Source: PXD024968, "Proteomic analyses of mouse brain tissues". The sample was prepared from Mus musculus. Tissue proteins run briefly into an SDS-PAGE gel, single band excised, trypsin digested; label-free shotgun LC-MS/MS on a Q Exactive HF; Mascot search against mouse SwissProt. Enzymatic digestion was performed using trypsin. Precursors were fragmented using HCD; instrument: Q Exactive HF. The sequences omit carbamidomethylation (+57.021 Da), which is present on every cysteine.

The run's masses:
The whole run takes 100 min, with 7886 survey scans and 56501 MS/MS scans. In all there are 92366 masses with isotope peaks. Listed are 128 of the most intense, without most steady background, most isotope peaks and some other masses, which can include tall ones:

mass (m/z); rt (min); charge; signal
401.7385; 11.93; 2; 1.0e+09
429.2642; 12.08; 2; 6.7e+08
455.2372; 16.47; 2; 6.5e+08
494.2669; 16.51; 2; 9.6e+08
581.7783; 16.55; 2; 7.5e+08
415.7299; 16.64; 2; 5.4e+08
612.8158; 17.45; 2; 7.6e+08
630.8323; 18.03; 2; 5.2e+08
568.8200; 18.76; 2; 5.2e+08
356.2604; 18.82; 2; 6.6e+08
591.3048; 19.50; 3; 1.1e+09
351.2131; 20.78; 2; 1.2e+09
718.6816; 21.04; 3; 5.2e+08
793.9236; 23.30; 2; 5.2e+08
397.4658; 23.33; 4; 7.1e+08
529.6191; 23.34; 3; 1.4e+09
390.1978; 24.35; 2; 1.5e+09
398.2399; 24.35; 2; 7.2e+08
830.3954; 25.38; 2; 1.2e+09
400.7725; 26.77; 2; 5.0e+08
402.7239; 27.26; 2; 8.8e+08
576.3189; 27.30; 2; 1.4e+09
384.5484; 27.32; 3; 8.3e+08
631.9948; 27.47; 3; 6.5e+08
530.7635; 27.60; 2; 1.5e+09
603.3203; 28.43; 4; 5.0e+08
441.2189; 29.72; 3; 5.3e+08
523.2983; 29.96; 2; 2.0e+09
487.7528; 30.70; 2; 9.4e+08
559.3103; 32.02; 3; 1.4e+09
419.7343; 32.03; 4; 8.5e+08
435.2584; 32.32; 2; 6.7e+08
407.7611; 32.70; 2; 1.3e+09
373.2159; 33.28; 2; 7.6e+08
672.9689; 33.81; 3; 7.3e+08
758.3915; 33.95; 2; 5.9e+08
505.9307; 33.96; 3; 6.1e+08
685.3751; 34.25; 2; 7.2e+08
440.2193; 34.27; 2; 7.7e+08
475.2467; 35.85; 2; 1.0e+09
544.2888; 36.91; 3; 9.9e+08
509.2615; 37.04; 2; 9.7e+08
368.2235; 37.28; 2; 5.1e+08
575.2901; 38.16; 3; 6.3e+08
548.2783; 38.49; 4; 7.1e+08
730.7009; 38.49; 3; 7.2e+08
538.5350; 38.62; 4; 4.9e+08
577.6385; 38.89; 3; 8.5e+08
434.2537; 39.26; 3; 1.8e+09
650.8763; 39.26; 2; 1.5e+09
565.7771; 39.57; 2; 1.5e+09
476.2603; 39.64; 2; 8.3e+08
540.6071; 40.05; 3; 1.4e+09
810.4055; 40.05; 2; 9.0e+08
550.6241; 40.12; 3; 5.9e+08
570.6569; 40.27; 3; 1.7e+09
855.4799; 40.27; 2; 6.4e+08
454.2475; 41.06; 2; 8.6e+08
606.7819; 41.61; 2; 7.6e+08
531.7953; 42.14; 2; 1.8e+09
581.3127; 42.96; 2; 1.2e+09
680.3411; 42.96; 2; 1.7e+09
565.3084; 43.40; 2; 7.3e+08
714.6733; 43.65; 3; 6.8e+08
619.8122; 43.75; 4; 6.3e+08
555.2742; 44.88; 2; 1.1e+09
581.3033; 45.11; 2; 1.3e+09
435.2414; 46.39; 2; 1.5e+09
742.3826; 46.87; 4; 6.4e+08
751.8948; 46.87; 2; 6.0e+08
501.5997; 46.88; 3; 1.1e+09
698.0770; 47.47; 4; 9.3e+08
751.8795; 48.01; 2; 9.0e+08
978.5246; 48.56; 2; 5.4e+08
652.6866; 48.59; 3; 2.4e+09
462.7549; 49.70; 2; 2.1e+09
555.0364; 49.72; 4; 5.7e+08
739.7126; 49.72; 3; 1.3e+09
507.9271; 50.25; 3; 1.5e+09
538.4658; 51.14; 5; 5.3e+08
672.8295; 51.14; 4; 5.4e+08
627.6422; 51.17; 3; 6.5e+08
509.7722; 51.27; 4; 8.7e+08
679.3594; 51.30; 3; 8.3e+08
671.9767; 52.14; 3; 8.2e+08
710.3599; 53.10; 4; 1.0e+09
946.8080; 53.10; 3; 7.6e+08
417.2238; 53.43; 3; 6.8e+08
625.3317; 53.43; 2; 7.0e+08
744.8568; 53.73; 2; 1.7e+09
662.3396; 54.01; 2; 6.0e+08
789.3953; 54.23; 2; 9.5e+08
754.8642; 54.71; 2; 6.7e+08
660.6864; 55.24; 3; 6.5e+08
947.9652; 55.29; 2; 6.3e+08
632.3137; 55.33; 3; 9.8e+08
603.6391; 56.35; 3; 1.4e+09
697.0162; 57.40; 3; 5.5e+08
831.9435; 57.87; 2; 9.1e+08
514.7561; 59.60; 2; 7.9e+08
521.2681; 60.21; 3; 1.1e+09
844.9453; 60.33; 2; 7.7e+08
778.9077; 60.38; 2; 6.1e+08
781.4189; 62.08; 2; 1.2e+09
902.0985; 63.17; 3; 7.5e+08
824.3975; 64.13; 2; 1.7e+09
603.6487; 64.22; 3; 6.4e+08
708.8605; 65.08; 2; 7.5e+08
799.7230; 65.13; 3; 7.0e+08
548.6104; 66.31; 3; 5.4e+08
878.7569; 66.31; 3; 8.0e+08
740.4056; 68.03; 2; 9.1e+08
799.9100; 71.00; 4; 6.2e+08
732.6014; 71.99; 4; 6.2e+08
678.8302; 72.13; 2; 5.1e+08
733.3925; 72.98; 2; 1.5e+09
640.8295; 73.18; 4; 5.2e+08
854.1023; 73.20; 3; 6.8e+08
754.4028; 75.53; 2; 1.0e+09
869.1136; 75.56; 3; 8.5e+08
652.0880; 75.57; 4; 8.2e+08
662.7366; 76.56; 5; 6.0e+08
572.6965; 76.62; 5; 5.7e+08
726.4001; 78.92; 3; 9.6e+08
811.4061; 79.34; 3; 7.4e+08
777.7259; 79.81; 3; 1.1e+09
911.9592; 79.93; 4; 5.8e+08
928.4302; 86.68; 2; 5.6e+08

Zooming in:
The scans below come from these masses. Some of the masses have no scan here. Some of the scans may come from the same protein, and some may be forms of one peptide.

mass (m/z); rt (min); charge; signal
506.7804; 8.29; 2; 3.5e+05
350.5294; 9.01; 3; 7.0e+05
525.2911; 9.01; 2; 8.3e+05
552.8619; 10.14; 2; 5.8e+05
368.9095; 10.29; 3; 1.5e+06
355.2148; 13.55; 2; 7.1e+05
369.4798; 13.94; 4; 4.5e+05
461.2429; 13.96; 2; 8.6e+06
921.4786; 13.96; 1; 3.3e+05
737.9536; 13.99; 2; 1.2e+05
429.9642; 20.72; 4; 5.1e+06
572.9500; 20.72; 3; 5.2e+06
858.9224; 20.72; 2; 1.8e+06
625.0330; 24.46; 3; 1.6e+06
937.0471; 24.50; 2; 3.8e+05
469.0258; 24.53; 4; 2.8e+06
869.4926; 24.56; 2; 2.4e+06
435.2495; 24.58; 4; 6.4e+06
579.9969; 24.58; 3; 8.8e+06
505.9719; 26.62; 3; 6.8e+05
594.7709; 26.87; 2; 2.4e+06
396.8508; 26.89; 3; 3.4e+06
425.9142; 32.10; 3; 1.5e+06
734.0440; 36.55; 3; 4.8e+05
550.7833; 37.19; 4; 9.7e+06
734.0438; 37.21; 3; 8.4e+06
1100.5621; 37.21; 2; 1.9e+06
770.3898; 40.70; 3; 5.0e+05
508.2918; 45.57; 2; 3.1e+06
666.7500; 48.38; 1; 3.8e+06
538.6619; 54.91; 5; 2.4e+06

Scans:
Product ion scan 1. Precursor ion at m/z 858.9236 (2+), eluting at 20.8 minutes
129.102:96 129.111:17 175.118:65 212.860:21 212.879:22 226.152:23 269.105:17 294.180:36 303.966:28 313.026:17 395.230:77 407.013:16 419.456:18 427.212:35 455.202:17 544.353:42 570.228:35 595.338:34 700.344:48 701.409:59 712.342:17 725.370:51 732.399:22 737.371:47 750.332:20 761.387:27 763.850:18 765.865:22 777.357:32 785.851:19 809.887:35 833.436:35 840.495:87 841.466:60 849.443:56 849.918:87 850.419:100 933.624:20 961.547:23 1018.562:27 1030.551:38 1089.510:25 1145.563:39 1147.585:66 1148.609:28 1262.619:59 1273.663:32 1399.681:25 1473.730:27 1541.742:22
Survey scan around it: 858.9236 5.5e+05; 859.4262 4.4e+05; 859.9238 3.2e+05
First choice: VSMHDEGKTHSITFK
Estimated probability: 99%
Marked peaks:
129.102 96 y1-H2O
129.111 17 ?
175.118 65 ?
212.860 21 ?
212.879 22 ?
226.152 23 ?
269.105 17 ?
294.180 36 y2
303.966 28 ?
313.026 17 ?
395.230 77 y3
407.013 16 ?
419.456 18 ?
427.212 35 ?
455.202 17 b4
544.353 42 ?
570.228 35 b5
595.338 34 y5
700.344 48 y12^2
701.409 59 ?
712.342 17 b13^2
725.370 51 ?
732.399 22 y6
737.371 47 ?
750.332 20 ?
761.387 27 ?
763.850 18 ?
765.865 22 y13^2
777.357 32 b14-NH3^2
785.851 19 b14^2
809.887 35 ?
833.436 35 y7
840.495 87 ?
841.466 60 ?
849.443 56 ?
849.918 87 p-H2O^2
850.419 100 p-NH3^2
933.624 20 ?
961.547 23 y8
1018.562 27 y9
1030.551 38 ?
1089.510 25 ?
1145.563 39 ?
1147.585 66 y10
1148.609 28 ?
1262.619 59 y11
1273.663 32 ?
1399.681 25 y12
1473.730 27 ?
1541.742 22 ?

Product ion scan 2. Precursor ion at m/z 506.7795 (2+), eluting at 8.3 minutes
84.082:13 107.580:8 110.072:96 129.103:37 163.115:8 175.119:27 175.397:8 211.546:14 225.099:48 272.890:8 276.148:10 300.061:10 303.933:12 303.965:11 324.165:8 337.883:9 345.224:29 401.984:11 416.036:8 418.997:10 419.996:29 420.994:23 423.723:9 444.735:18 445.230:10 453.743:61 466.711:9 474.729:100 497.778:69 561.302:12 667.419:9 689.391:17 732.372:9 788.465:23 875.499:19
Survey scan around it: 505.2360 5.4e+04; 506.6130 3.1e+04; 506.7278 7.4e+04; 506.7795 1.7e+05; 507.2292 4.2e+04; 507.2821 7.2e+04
First choice: HSVKTDGLR
Estimated probability: 99%
Marked peaks:
84.082 13 imm. K-NH3
107.580 8 ?
110.072 96 imm. H
129.103 37 ?
163.115 8 ?
175.119 27 y1
175.397 8 ?
211.546 14 ?
225.099 48 b2
272.890 8 ?
276.148 10 ?
300.061 10 ?
303.933 12 ?
303.965 11 ?
324.165 8 b3
337.883 9 ?
345.224 29 y3
401.984 11 ?
416.036 8 ?
418.997 10 ?
419.996 29 ?
420.994 23 ?
423.723 9 ?
444.735 18 ?
445.230 10 ?
453.743 61 ?
466.711 9 ?
474.729 100 ?
497.778 69 p-H2O^2
561.302 12 y5
667.419 9 ?
689.391 17 y6
732.372 9 ?
788.465 23 y7
875.499 19 y8

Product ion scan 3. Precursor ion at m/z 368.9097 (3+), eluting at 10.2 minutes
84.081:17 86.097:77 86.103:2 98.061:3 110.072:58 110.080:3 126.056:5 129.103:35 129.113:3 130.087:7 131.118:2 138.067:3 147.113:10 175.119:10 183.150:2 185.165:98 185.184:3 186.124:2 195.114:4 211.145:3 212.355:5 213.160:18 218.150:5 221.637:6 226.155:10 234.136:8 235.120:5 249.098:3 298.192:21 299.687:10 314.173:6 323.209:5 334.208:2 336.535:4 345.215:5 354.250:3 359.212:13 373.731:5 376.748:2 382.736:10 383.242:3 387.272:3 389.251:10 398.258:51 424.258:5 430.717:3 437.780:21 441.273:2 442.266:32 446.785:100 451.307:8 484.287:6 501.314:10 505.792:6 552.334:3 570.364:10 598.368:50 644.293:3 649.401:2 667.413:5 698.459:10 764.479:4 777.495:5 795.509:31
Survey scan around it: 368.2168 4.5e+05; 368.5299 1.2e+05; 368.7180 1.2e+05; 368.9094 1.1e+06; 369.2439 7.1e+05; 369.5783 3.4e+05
First choice: VIPPKKPPTK
Estimated probability: 99%
Marked peaks:
84.081 17 imm. K-NH3
86.097 77 imm. L/I
86.103 2 ?
98.061 3 ?
110.072 58 ?
110.080 3 ?
126.056 5 ?
129.103 35 y1-H2O
129.113 3 ?
130.087 7 y1-NH3
131.118 2 ?
138.067 3 ?
147.113 10 y1
175.119 10 ?
183.150 2 int. IP-CO
185.165 98 a2
185.184 3 ?
186.124 2 ?
195.114 4 int. PP
211.145 3 int. IP
212.355 5 ?
213.160 18 b2
218.150 5 ?
221.637 6 y4^2
226.155 10 int. PK
234.136 8 ?
235.120 5 ?
249.098 3 ?
298.192 21 y8^3
299.687 10 ?
314.173 6 ?
323.209 5 int. PPK
334.208 2 ?
336.535 4 ?
345.215 5 y3
354.250 3 int. PKK
359.212 13 ?
373.731 5 ?
376.748 2 ?
382.736 10 ?
383.242 3 ?
387.272 3 ?
389.251 10 b4-H2O
398.258 51 y7^2
424.258 5 y4-H2O
430.717 3 ?
437.780 21 y8-H2O^2
441.273 2 ?
442.266 32 y4
446.785 100 y8^2
451.307 8 int. PPKK
484.287 6 ?
501.314 10 ?
505.792 6 ?
552.334 3 ?
570.364 10 y5
598.368 50 ?
644.293 3 ?
649.401 2 int. PKKPPT
667.413 5 ?
698.459 10 y6
764.479 4 ?
777.495 5 y7-H2O
795.509 31 y7

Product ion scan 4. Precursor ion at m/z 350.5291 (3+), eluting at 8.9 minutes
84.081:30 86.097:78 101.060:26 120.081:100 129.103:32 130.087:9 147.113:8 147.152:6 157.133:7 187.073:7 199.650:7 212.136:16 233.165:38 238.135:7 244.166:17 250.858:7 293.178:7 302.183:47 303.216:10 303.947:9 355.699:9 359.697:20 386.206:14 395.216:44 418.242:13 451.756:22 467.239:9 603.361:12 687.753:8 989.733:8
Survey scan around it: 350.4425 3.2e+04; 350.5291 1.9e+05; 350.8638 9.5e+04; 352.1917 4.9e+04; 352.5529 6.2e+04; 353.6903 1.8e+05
First choice: FIADGKDRK
Estimated probability: 99%
Marked peaks:
84.081 30 imm. K-NH3
86.097 78 imm. L/I
101.060 26 ?
120.081 100 imm. F
129.103 32 y1-H2O
130.087 9 y1-NH3
147.113 8 y1
147.152 6 ?
157.133 7 ?
187.073 7 int. AD
199.650 7 ?
212.136 16 ?
233.165 38 a2
238.135 7 ?
244.166 17 ?
250.858 7 ?
293.178 7 y5-H2O^2
302.183 47 y5^2
303.216 10 y2
303.947 9 ?
355.699 9 ?
359.697 20 y6^2
386.206 14 y7-H2O^2
395.216 44 y7^2
418.242 13 y3
451.756 22 y8^2
467.239 9 ?
603.361 12 y5
687.753 8 ?
989.733 8 ?

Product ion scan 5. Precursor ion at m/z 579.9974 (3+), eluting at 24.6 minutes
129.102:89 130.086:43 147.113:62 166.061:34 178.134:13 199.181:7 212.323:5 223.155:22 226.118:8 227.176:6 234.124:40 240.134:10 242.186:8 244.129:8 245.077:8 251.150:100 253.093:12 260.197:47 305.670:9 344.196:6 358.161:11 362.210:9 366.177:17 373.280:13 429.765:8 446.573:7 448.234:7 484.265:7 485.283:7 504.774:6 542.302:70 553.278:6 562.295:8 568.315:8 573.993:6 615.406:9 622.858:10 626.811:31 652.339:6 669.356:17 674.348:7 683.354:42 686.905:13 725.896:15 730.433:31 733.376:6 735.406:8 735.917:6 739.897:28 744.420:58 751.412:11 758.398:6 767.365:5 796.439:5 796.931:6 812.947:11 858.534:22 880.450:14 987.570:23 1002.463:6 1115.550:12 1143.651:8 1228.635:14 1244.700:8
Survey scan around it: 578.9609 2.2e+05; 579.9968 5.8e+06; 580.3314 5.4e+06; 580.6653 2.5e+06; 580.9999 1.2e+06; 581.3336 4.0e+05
First choice: LHDKTGVEKDEIILK
Estimated probability: 99%
Marked peaks:
129.102 89 y1-H2O
130.086 43 y1-NH3
147.113 62 y1
166.061 34 ?
178.134 13 ?
199.181 7 int. II-CO
212.323 5 ?
223.155 22 a2
226.118 8 ?
227.176 6 int. II
234.124 40 ?
240.134 10 ?
242.186 8 y2-H2O
244.129 8 int. DK
245.077 8 int. DE
251.150 100 b2
253.093 12 int. HD
260.197 47 y2
305.670 9 ?
344.196 6 ?
358.161 11 int. DEI
362.210 9 ?
366.177 17 b3
373.280 13 y3
429.765 8 y7^2
446.573 7 ?
448.234 7 ?
484.265 7 ?
485.283 7 y8-H2O^2
504.774 6 b9^2
542.302 70 y14^3
553.278 6 b10-H2O^2
562.295 8 b10^2
568.315 8 ?
573.993 6 p-H2O^3
615.406 9 y5
622.858 10 y11^2
626.811 31 b11^2
652.339 6 b6
669.356 17 ?
674.348 7 b12-H2O^2
683.354 42 b12^2
686.905 13 y12^2
725.896 15 ?
730.433 31 y6
733.376 6 ?
735.406 8 y13-H2O^2
735.917 6 ?
739.897 28 b13^2
744.420 58 y13^2
751.412 11 b7
758.398 6 ?
767.365 5 ?
796.439 5 b14^2
796.931 6 ?
812.947 11 y14^2
858.534 22 y7
880.450 14 b8
987.570 23 y8
1002.463 6 ?
1115.550 12 ?
1143.651 8 y10
1228.635 14 ?
1244.700 8 y11

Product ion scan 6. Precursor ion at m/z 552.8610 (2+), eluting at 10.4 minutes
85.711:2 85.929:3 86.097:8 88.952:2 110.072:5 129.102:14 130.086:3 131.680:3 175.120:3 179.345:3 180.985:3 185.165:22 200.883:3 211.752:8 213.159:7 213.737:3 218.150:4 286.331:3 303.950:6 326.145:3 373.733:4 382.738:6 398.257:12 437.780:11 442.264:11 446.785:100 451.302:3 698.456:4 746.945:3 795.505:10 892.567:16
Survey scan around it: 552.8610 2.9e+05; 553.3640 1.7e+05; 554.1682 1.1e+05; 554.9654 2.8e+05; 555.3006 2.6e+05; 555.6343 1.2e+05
Same neutral mass as scan 3, in a different charge state and at about the same time. Shared peaks include scan 3's b2, y4, y6, y7, y7^2 and y8^2.
First choice: VIPPKKPPTK
Estimated probability: 90%
Marked peaks:
85.711 2 ?
85.929 3 ?
86.097 8 imm. L/I
88.952 2 ?
110.072 5 ?
129.102 14 y1-H2O
130.086 3 y1-NH3
131.680 3 ?
175.120 3 ?
179.345 3 ?
180.985 3 ?
185.165 22 a2
200.883 3 ?
211.752 8 ?
213.159 7 b2
213.737 3 ?
218.150 4 ?
286.331 3 ?
303.950 6 ?
326.145 3 ?
373.733 4 ?
382.738 6 ?
398.257 12 y7^2
437.780 11 y8-H2O^2
442.264 11 y4
446.785 100 y8^2
451.302 3 int. PPKK
698.456 4 y6
746.945 3 ?
795.505 10 y7
892.567 16 y8

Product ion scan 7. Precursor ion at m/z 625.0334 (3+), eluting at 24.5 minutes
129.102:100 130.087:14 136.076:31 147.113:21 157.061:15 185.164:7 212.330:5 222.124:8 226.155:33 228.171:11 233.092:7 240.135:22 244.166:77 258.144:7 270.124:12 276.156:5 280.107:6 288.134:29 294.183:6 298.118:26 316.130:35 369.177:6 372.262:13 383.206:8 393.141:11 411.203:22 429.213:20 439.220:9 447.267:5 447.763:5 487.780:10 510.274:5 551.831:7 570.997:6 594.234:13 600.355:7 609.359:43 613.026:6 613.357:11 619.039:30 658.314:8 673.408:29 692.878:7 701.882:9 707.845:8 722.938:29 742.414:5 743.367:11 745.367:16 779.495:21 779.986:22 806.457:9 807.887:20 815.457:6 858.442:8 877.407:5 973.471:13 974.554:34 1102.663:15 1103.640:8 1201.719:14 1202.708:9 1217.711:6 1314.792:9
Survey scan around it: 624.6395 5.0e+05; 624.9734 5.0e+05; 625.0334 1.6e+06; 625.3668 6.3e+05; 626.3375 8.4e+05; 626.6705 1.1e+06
First choice: EWLVKPIRDQHVKPK
Estimated probability: 99%
Marked peaks:
129.102 100 y1-H2O
130.087 14 y1-NH3
136.076 31 ?
147.113 21 y1
157.061 15 ?
185.164 7 ?
212.330 5 ?
222.124 8 ?
226.155 33 y2-H2O
228.171 11 int. VK
233.092 7 ?
240.135 22 ?
244.166 77 y2
258.144 7 ?
270.124 12 ?
276.156 5 ?
280.107 6 ?
288.134 29 a2
294.183 6 ?
298.118 26 b2-H2O
316.130 35 b2
369.177 6 ?
372.262 13 y3
383.206 8 ?
393.141 11 ?
411.203 22 b3-H2O
429.213 20 b3
439.220 9 ?
447.267 5 ?
447.763 5 ?
487.780 10 ?
510.274 5 b4-H2O
551.831 7 y9-H2O^2
570.997 6 ?
594.234 13 ?
600.355 7 y10-H2O^2
609.359 43 y10^2
613.026 6 ?
613.357 11 ?
619.039 30 ?
658.314 8 ?
673.408 29 y11^2
692.878 7 b11-H2O^2
701.882 9 b11^2
707.845 8 ?
722.938 29 y12^2
742.414 5 b12-H2O^2
743.367 11 ?
745.367 16 ?
779.495 21 ?
779.986 22 ?
806.457 9 b13-H2O^2
807.887 20 ?
815.457 6 b13^2
858.442 8 ?
877.407 5 ?
973.471 13 ?
974.554 34 ?
1102.663 15 ?
1103.640 8 y9-NH3
1201.719 14 ?
1202.708 9 ?
1217.711 6 y10
1314.792 9 ?

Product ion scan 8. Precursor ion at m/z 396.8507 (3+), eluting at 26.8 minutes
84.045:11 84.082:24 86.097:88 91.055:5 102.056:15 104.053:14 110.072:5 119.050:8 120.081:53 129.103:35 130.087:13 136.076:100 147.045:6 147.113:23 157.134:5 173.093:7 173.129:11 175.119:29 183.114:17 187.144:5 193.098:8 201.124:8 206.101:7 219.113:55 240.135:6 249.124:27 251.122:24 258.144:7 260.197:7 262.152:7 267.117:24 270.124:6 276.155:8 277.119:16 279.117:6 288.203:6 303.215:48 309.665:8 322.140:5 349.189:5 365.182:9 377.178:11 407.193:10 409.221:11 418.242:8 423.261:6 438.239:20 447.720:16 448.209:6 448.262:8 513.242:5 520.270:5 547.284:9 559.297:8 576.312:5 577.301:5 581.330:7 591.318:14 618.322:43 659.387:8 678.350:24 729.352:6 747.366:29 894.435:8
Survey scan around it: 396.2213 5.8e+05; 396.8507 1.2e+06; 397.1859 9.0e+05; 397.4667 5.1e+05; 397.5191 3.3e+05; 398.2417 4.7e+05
First choice: YMFEAEDKR
Estimated probability: 99%
Marked peaks:
84.045 11 imm. E-H2O
84.082 24 imm. K-NH3
86.097 88 ?
91.055 5 ?
102.056 15 imm. E
104.053 14 imm. M
110.072 5 ?
119.050 8 ?
120.081 53 imm. F
129.103 35 ?
130.087 13 ?
136.076 100 imm. Y
147.045 6 ?
147.113 23 ?
157.134 5 ?
173.093 7 ?
173.129 11 ?
175.119 29 y1
183.114 17 ?
187.144 5 ?
193.098 8 ?
201.124 8 ?
206.101 7 ?
219.113 55 ?
240.135 6 ?
249.124 27 ?
251.122 24 ?
258.144 7 ?
260.197 7 ?
262.152 7 ?
267.117 24 a2
270.124 6 ?
276.155 8 ?
277.119 16 ?
279.117 6 ?
288.203 6 ?
303.215 48 y2
309.665 8 y5^2
322.140 5 ?
349.189 5 ?
365.182 9 y6-H2O^2
377.178 11 ?
407.193 10 ?
409.221 11 ?
418.242 8 y3
423.261 6 ?
438.239 20 ?
447.720 16 y7^2
448.209 6 ?
448.262 8 ?
513.242 5 y8^2
520.270 5 ?
547.284 9 y4
559.297 8 ?
576.312 5 ?
577.301 5 ?
581.330 7 ?
591.318 14 ?
618.322 43 y5
659.387 8 ?
678.350 24 ?
729.352 6 y6-H2O
747.366 29 y6
894.435 8 y7

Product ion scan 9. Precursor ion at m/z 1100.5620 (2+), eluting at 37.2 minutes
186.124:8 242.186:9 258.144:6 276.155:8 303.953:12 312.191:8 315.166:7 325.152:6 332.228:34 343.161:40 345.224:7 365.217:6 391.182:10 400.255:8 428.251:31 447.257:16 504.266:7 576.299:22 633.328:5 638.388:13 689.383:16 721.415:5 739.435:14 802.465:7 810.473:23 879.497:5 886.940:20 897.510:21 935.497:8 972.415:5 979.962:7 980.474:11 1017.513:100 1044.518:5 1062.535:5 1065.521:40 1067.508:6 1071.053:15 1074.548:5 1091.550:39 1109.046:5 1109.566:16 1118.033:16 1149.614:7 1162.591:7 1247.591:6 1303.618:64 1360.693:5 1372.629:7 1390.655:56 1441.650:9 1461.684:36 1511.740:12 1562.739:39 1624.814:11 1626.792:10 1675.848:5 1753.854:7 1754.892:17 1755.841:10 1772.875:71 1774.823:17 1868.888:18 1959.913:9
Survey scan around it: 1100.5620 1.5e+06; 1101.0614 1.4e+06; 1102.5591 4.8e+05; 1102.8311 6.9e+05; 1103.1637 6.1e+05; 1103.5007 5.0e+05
First choice: LKGEPLTASPDCEIIEDGKK
Estimated probability: 99%
Marked peaks:
186.124 8 int. KG
242.186 9 b2
258.144 6 ?
276.155 8 ?
303.953 12 ?
312.191 8 int. PLT
315.166 7 int. KGE
325.152 6 ?
332.228 34 y3
343.161 40 ?
345.224 7 ?
365.217 6 ?
391.182 10 ?
400.255 8 a4
428.251 31 b4
447.257 16 y4
504.266 7 ?
576.299 22 y5
633.328 5 ?
638.388 13 b6
689.383 16 y6
721.415 5 b7-H2O
739.435 14 b7
802.465 7 y7
810.473 23 b8
879.497 5 b9-H2O
886.940 20 y16^2
897.510 21 b9
935.497 8 ?
972.415 5 ?
979.962 7 y18^2
980.474 11 ?
1017.513 100 ?
1044.518 5 ?
1062.535 5 ?
1065.521 40 ?
1067.508 6 ?
1071.053 15 ?
1074.548 5 ?
1091.550 39 y9
1109.046 5 ?
1109.566 16 ?
1118.033 16 ?
1149.614 7 ?
1162.591 7 ?
1247.591 6 ?
1303.618 64 y11
1360.693 5 ?
1372.629 7 y12-H2O
1390.655 56 y12
1441.650 9 ?
1461.684 36 y13
1511.740 12 b14
1562.739 39 y14
1624.814 11 b15
1626.792 10 ?
1675.848 5 ?
1753.854 7 b16
1754.892 17 ?
1755.841 10 y16-NH3
1772.875 71 y16
1774.823 17 ?
1868.888 18 b17
1959.913 9 ?

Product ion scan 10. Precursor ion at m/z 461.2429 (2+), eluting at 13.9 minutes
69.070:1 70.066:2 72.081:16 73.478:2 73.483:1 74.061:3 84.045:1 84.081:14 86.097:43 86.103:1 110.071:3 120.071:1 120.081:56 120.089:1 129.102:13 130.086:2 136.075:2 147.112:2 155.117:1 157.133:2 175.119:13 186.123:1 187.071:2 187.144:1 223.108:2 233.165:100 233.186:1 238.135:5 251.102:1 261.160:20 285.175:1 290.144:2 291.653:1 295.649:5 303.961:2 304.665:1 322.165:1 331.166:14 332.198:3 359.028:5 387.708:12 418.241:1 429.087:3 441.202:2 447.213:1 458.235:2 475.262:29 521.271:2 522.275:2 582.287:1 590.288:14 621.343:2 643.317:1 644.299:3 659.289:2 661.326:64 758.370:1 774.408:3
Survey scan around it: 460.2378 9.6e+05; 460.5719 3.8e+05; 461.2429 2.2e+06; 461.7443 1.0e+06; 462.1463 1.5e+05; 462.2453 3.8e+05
Compared with scan 4, this peptide measures about 128.09 Da lighter. Shifted by that mass, divided by the ion's charge: that scan's y2 to 175.119 (y1 here), y3 to 290.144 (y2 here), y5 to 475.262 (y4 here), y5^2 to 238.135 (y4^2 here), y6^2 to 295.649 (y5^2 here).
First choice: FIADGKDR
Estimated probability: 99%
Marked peaks:
69.070 1 ?
70.066 2 ?
72.081 16 ?
73.478 2 ?
73.483 1 ?
74.061 3 ?
84.045 1 ?
84.081 14 imm. K-NH3
86.097 43 imm. L/I
86.103 1 ?
110.071 3 ?
120.071 1 ?
120.081 56 imm. F
120.089 1 ?
129.102 13 ?
130.086 2 ?
136.075 2 ?
147.112 2 ?
155.117 1 ?
157.133 2 ?
175.119 13 y1
186.123 1 int. GK
187.071 2 int. AD
187.144 1 ?
223.108 2 ?
233.165 100 a2
233.186 1 ?
238.135 5 y4^2
251.102 1 ?
261.160 20 b2
285.175 1 ?
290.144 2 y2
291.653 1 ?
295.649 5 y5^2
303.961 2 ?
304.665 1 ?
322.165 1 y6-H2O^2
331.166 14 y6^2
332.198 3 b3
359.028 5 ?
387.708 12 y7^2
418.241 1 y3
429.087 3 ?
441.202 2 ?
447.213 1 ?
458.235 2 y4-NH3
475.262 29 y4
521.271 2 ?
522.275 2 ?
582.287 1 ?
590.288 14 y5
621.343 2 ?
643.317 1 y6-H2O
644.299 3 y6-NH3
659.289 2 ?
661.326 64 y6
758.370 1 ?
774.408 3 y7

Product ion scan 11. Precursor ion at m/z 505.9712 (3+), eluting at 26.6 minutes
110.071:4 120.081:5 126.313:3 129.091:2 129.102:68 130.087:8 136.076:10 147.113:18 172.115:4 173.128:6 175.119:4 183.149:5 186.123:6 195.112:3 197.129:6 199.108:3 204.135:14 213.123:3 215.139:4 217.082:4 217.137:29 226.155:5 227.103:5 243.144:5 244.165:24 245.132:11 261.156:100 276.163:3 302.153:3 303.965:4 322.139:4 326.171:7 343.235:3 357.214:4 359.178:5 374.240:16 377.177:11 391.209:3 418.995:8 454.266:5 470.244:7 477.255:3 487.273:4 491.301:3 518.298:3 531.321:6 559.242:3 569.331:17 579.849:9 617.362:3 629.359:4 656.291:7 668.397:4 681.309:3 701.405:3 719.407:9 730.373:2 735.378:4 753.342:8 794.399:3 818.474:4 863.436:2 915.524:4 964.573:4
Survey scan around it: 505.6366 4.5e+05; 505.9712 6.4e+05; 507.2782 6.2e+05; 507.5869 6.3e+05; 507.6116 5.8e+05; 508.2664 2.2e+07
First choice: KVEPPPAKVPEVPK with an M+1 precursor
Estimated probability: 90%
Marked peaks:
110.071 4 ?
120.081 5 ?
126.313 3 ?
129.091 2 ?
129.102 68 y1-H2O
130.087 8 y1-NH3
136.076 10 ?
147.113 18 y1
172.115 4 ?
173.128 6 ?
175.119 4 ?
183.149 5 ?
186.123 6 ?
195.112 3 ?
197.129 6 ?
199.108 3 ?
204.135 14 ?
213.123 3 ?
215.139 4 ?
217.082 4 ?
217.137 29 ?
226.155 5 y2-H2O
227.103 5 ?
243.144 5 ?
244.165 24 y2
245.132 11 ?
261.156 100 ?
276.163 3 b5^2
302.153 3 ?
303.965 4 ?
322.139 4 ?
326.171 7 int. VEP
343.235 3 y3
357.214 4 b3
359.178 5 ?
374.240 16 ?
377.177 11 ?
391.209 3 ?
418.995 8 ?
454.266 5 b4
470.244 7 ?
477.255 3 ?
487.273 4 ?
491.301 3 int. PPPAK
518.298 3 ?
531.321 6 y10^2
559.242 3 ?
569.331 17 y5
579.849 9 y11^2
617.362 3 ?
629.359 4 ?
656.291 7 ?
668.397 4 y6
681.309 3 ?
701.405 3 b7-H2O
719.407 9 b7
730.373 2 ?
735.378 4 ?
753.342 8 ?
794.399 3 ?
818.474 4 ?
863.436 2 ?
915.524 4 ?
964.573 4 y9

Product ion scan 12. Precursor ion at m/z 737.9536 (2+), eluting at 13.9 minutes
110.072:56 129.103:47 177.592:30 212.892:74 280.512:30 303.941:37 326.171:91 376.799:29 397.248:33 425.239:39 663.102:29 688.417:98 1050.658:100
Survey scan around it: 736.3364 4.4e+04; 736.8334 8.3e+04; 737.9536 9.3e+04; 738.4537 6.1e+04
First choice: VPEVPKKPVPEKK
Estimated probability: 90%
Marked peaks:
110.072 56 ?
129.103 47 y1-H2O
177.592 30 ?
212.892 74 ?
280.512 30 ?
303.941 37 ?
326.171 91 b3
376.799 29 ?
397.248 33 a4
425.239 39 b4
663.102 29 ?
688.417 98 y12^2
1050.658 100 y9

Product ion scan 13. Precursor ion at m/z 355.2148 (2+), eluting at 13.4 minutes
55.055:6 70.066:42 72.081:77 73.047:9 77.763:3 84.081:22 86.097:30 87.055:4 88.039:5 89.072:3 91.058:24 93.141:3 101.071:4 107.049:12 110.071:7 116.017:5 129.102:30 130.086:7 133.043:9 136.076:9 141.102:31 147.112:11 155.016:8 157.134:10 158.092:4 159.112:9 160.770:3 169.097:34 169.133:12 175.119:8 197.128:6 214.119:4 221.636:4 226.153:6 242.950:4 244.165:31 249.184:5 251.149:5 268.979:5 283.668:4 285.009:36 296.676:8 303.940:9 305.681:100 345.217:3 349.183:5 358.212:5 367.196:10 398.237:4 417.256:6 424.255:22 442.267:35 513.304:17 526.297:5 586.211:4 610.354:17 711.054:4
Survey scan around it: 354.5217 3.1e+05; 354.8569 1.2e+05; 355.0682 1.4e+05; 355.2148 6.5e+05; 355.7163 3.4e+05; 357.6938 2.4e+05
First choice: VPAPTPK
Estimated probability: 99%
Marked peaks:
55.055 6 ?
70.066 42 imm. P
72.081 77 imm. V
73.047 9 ?
77.763 3 ?
84.081 22 imm. K-NH3
86.097 30 ?
87.055 4 ?
88.039 5 ?
89.072 3 ?
91.058 24 ?
93.141 3 ?
101.071 4 ?
107.049 12 ?
110.071 7 ?
116.017 5 ?
129.102 30 y1-H2O
130.086 7 y1-NH3
133.043 9 ?
136.076 9 ?
141.102 31 int. PA-CO
147.112 11 y1
155.016 8 ?
157.134 10 ?
158.092 4 ?
159.112 9 ?
160.770 3 ?
169.097 34 int. PA
169.133 12 a2
175.119 8 ?
197.128 6 b2
214.119 4 ?
221.636 4 y4^2
226.153 6 y2-H2O
242.950 4 ?
244.165 31 y2
249.184 5 ?
251.149 5 ?
268.979 5 ?
283.668 4 ?
285.009 36 ?
296.676 8 y6-H2O^2
303.940 9 ?
305.681 100 y6^2
345.217 3 y3
349.183 5 ?
358.212 5 ?
367.196 10 int. PAPT
398.237 4 ?
417.256 6 ?
424.255 22 y4-H2O
442.267 35 y4
513.304 17 y5
526.297 5 ?
586.211 4 ?
610.354 17 y6
711.054 4 ?

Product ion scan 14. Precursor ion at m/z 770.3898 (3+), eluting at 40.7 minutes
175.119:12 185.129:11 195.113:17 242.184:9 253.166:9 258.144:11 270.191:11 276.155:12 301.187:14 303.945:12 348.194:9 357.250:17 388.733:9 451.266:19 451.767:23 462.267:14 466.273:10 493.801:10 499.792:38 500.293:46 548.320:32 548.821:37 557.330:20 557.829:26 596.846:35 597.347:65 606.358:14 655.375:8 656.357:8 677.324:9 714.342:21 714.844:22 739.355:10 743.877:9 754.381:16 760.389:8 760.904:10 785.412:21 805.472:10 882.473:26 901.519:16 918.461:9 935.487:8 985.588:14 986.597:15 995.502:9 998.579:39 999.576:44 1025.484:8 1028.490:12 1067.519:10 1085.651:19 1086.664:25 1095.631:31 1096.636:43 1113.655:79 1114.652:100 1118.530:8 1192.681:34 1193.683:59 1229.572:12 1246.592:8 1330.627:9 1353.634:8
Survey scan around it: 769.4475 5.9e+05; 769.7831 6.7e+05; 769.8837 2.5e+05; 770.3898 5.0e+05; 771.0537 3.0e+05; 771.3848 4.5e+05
First choice: LRPGSGGEKPPDEAPFTYQLK with a sodium ion in place of a proton (+21.982 Da) (unlocalised)
Estimated probability: 40%
Marked peaks:
175.119 12 b3-H2O^2
185.129 11 ?
195.113 17 ?
242.184 9 y2-H2O
253.166 9 b2-NH3
258.144 11 ?
270.191 11 b2
276.155 12 ?
301.187 14 ?
303.945 12 ?
348.194 9 ?
357.250 17 ?
388.733 9 ?
451.266 19 ?
451.767 23 ?
462.267 14 ?
466.273 10 ?
493.801 10 ?
499.792 38 ?
500.293 46 ?
548.320 32 ?
548.821 37 ?
557.330 20 ?
557.829 26 ?
596.846 35 ?
597.347 65 ?
606.358 14 ?
655.375 8 ?
656.357 8 ?
677.324 9 ?
714.342 21 y12^2
714.844 22 y12^2+i
739.355 10 ?
743.877 9 ?
754.381 16 b8
760.389 8 ?
760.904 10 ?
785.412 21 ?
805.472 10 ?
882.473 26 b9
901.519 16 ?
918.461 9 ?
935.487 8 ?
985.588 14 ?
986.597 15 ?
995.502 9 ?
998.579 39 ?
999.576 44 ?
1025.484 8 b19^2
1028.490 12 ?
1067.519 10 ?
1085.651 19 ?
1086.664 25 ?
1095.631 31 ?
1096.636 43 ?
1113.655 79 ?
1114.652 100 ?
1118.530 8 ?
1192.681 34 ?
1193.683 59 ?
1229.572 12 ?
1246.592 8 ?
1330.627 9 y11
1353.634 8 ?

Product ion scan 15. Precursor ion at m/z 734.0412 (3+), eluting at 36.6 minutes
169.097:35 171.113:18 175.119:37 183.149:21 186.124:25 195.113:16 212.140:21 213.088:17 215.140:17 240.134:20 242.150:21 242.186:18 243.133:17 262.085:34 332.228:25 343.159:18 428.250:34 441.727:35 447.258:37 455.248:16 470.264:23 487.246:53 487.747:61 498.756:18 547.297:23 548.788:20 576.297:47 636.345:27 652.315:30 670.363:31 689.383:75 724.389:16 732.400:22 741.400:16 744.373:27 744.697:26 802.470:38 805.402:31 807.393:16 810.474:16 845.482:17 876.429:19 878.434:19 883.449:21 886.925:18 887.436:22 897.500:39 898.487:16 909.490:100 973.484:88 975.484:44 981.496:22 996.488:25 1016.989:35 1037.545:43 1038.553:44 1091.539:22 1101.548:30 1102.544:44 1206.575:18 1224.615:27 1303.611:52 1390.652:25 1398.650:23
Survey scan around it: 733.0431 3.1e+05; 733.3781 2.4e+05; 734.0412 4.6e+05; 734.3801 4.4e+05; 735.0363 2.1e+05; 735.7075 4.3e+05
The same neutral mass as scan 9, in a different charge state. Shared peaks include scan 9's y4, y5, y6, y7, y9, y11, y12 and y16^2.
First choice: LKGEPLTASPDCEIIEDGKK
Estimated probability: 99%
Marked peaks:
169.097 35 ?
171.113 18 ?
175.119 37 ?
183.149 21 ?
186.124 25 ?
195.113 16 ?
212.140 21 ?
213.088 17 ?
215.140 17 ?
240.134 20 ?
242.150 21 ?
242.186 18 b2
243.133 17 ?
262.085 34 ?
332.228 25 y3
343.159 18 ?
428.250 34 b4
441.727 35 ?
447.258 37 y4
455.248 16 ?
470.264 23 int. PLTAS
487.246 53 ?
487.747 61 ?
498.756 18 ?
547.297 23 ?
548.788 20 ?
576.297 47 y5
636.345 27 ?
652.315 30 y11^2
670.363 31 ?
689.383 75 y6
724.389 16 ?
732.400 22 ?
741.400 16 ?
744.373 27 ?
744.697 26 ?
802.470 38 y7
805.402 31 ?
807.393 16 ?
810.474 16 b8
845.482 17 ?
876.429 19 ?
878.434 19 y16-NH3^2
883.449 21 ?
886.925 18 y16^2
887.436 22 ?
897.500 39 b9
898.487 16 ?
909.490 100 ?
973.484 88 ?
975.484 44 ?
981.496 22 ?
996.488 25 ?
1016.989 35 ?
1037.545 43 ?
1038.553 44 ?
1091.539 22 y9
1101.548 30 ?
1102.544 44 ?
1206.575 18 y10
1224.615 27 ?
1303.611 52 y11
1390.652 25 y12
1398.650 23 b13
Probably co-isolated: GGLHTVAVM(+15.99)NVGAPAAGM(+15.99)NAAVR (3+), giving y1 175.119, b7 636.345, y8 805.402, y9 876.429, y10 973.484, b10 996.488, y12 1101.548

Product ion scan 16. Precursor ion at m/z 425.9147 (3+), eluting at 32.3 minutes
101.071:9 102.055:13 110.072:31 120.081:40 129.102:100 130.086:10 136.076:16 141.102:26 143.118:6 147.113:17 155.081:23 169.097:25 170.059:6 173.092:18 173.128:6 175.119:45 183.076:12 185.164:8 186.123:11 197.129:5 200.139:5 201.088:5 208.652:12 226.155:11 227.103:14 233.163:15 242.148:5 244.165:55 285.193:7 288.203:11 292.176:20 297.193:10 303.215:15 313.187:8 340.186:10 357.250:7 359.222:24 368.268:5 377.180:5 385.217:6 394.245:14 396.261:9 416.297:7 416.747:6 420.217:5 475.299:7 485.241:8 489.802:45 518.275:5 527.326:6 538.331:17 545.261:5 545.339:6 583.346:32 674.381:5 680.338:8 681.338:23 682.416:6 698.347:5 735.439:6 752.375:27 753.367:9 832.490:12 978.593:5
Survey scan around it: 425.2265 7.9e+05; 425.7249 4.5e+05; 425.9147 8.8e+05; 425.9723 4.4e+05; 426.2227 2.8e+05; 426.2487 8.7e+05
First choice: EAPPAKVPEIPK
Estimated probability: 99%
Marked peaks:
101.071 9 ?
102.055 13 a1
110.072 31 ?
120.081 40 ?
129.102 100 y1-H2O
130.086 10 y1-NH3
136.076 16 ?
141.102 26 ?
143.118 6 ?
147.113 17 y1
155.081 23 ?
169.097 25 ?
170.059 6 ?
173.092 18 a2
173.128 6 ?
175.119 45 ?
183.076 12 b2-H2O
185.164 8 ?
186.123 11 ?
197.129 5 ?
200.139 5 ?
201.088 5 b2
208.652 12 ?
226.155 11 y2-H2O
227.103 14 ?
233.163 15 ?
242.148 5 ?
244.165 55 y2
285.193 7 ?
288.203 11 ?
292.176 20 y5^2
297.193 10 int. PAK
303.215 15 ?
313.187 8 ?
340.186 10 int. PEI
357.250 7 y3
359.222 24 y10^3
368.268 5 ?
377.180 5 b4-H2O
385.217 6 ?
394.245 14 int. PPAK
396.261 9 int. PAKV
416.297 7 ?
416.747 6 ?
420.217 5 ?
475.299 7 ?
485.241 8 ?
489.802 45 y9^2
518.275 5 ?
527.326 6 ?
538.331 17 y10^2
545.261 5 ?
545.339 6 ?
583.346 32 y5
674.381 5 ?
680.338 8 ?
681.338 23 ?
682.416 6 y6
698.347 5 ?
735.439 6 ?
752.375 27 ?
753.367 9 ?
832.490 12 ?
978.593 5 y9

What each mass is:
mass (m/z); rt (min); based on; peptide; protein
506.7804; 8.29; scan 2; HSVKTDGLR; Ttn
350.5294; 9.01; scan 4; FIADGKDRK; Ttn
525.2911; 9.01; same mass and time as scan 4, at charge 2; FIADGKDRK; Ttn
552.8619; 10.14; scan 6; VIPPKKPPTK; Ttn
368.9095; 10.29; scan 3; VIPPKKPPTK; Ttn
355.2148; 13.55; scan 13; VPAPTPK; Ttn
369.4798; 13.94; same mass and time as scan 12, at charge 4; VPEVPKKPVPEKK; Ttn
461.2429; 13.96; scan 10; FIADGKDR; Ttn
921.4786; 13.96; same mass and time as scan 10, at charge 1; FIADGKDR; Ttn
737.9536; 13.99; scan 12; VPEVPKKPVPEKK; Ttn
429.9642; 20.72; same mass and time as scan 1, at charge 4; VSMHDEGKTHSITFK; Ttn
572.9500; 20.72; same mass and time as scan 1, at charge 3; VSMHDEGKTHSITFK; Ttn
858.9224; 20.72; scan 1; VSMHDEGKTHSITFK; Ttn
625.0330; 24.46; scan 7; EWLVKPIRDQHVKPK; Ttn
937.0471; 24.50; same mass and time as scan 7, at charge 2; EWLVKPIRDQHVKPK; Ttn
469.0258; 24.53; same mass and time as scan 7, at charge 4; EWLVKPIRDQHVKPK; Ttn
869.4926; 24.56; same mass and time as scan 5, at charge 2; LHDKTGVEKDEIILK; Ttn
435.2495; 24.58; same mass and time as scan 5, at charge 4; LHDKTGVEKDEIILK; Ttn
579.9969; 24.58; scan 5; LHDKTGVEKDEIILK; Ttn
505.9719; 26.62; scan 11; KVEPPPAKVPEVPK with an M+1 precursor; -
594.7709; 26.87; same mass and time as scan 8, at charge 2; YMFEAEDKR; Ttn
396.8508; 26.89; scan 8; YMFEAEDKR; Ttn
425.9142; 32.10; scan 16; EAPPAKVPEIPK; Ttn
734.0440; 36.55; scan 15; LKGEPLTASPDCEIIEDGKK; Ttn
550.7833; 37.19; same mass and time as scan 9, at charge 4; LKGEPLTASPDCEIIEDGKK; Ttn
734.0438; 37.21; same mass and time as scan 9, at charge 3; LKGEPLTASPDCEIIEDGKK; Ttn
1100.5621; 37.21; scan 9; LKGEPLTASPDCEIIEDGKK; Ttn
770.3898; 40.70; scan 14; LRPGSGGEKPPDEAPFTYQLK plus a sodium ion in place of a proton (+21.982 Da), site not determined (only a guess); Ttn, if the peptide is right
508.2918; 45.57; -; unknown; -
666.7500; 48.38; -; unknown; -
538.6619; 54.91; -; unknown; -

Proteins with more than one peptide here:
- Scans 1, 2, 3, 4, 5, 6, 7, 8, 9, 10, 12, 13, 15 and 16: 12 peptides of Titin (Ttn, A2ASS6). These scans cover residues 10876-10887, 10936-10955, 11384-11393, 12955-12963, 13095-13109, 13458-13472, 13496-13504, 13574-13593, 13698-13706 and 13763-13777 of its 35213 residues. Scan 14 may belong here too.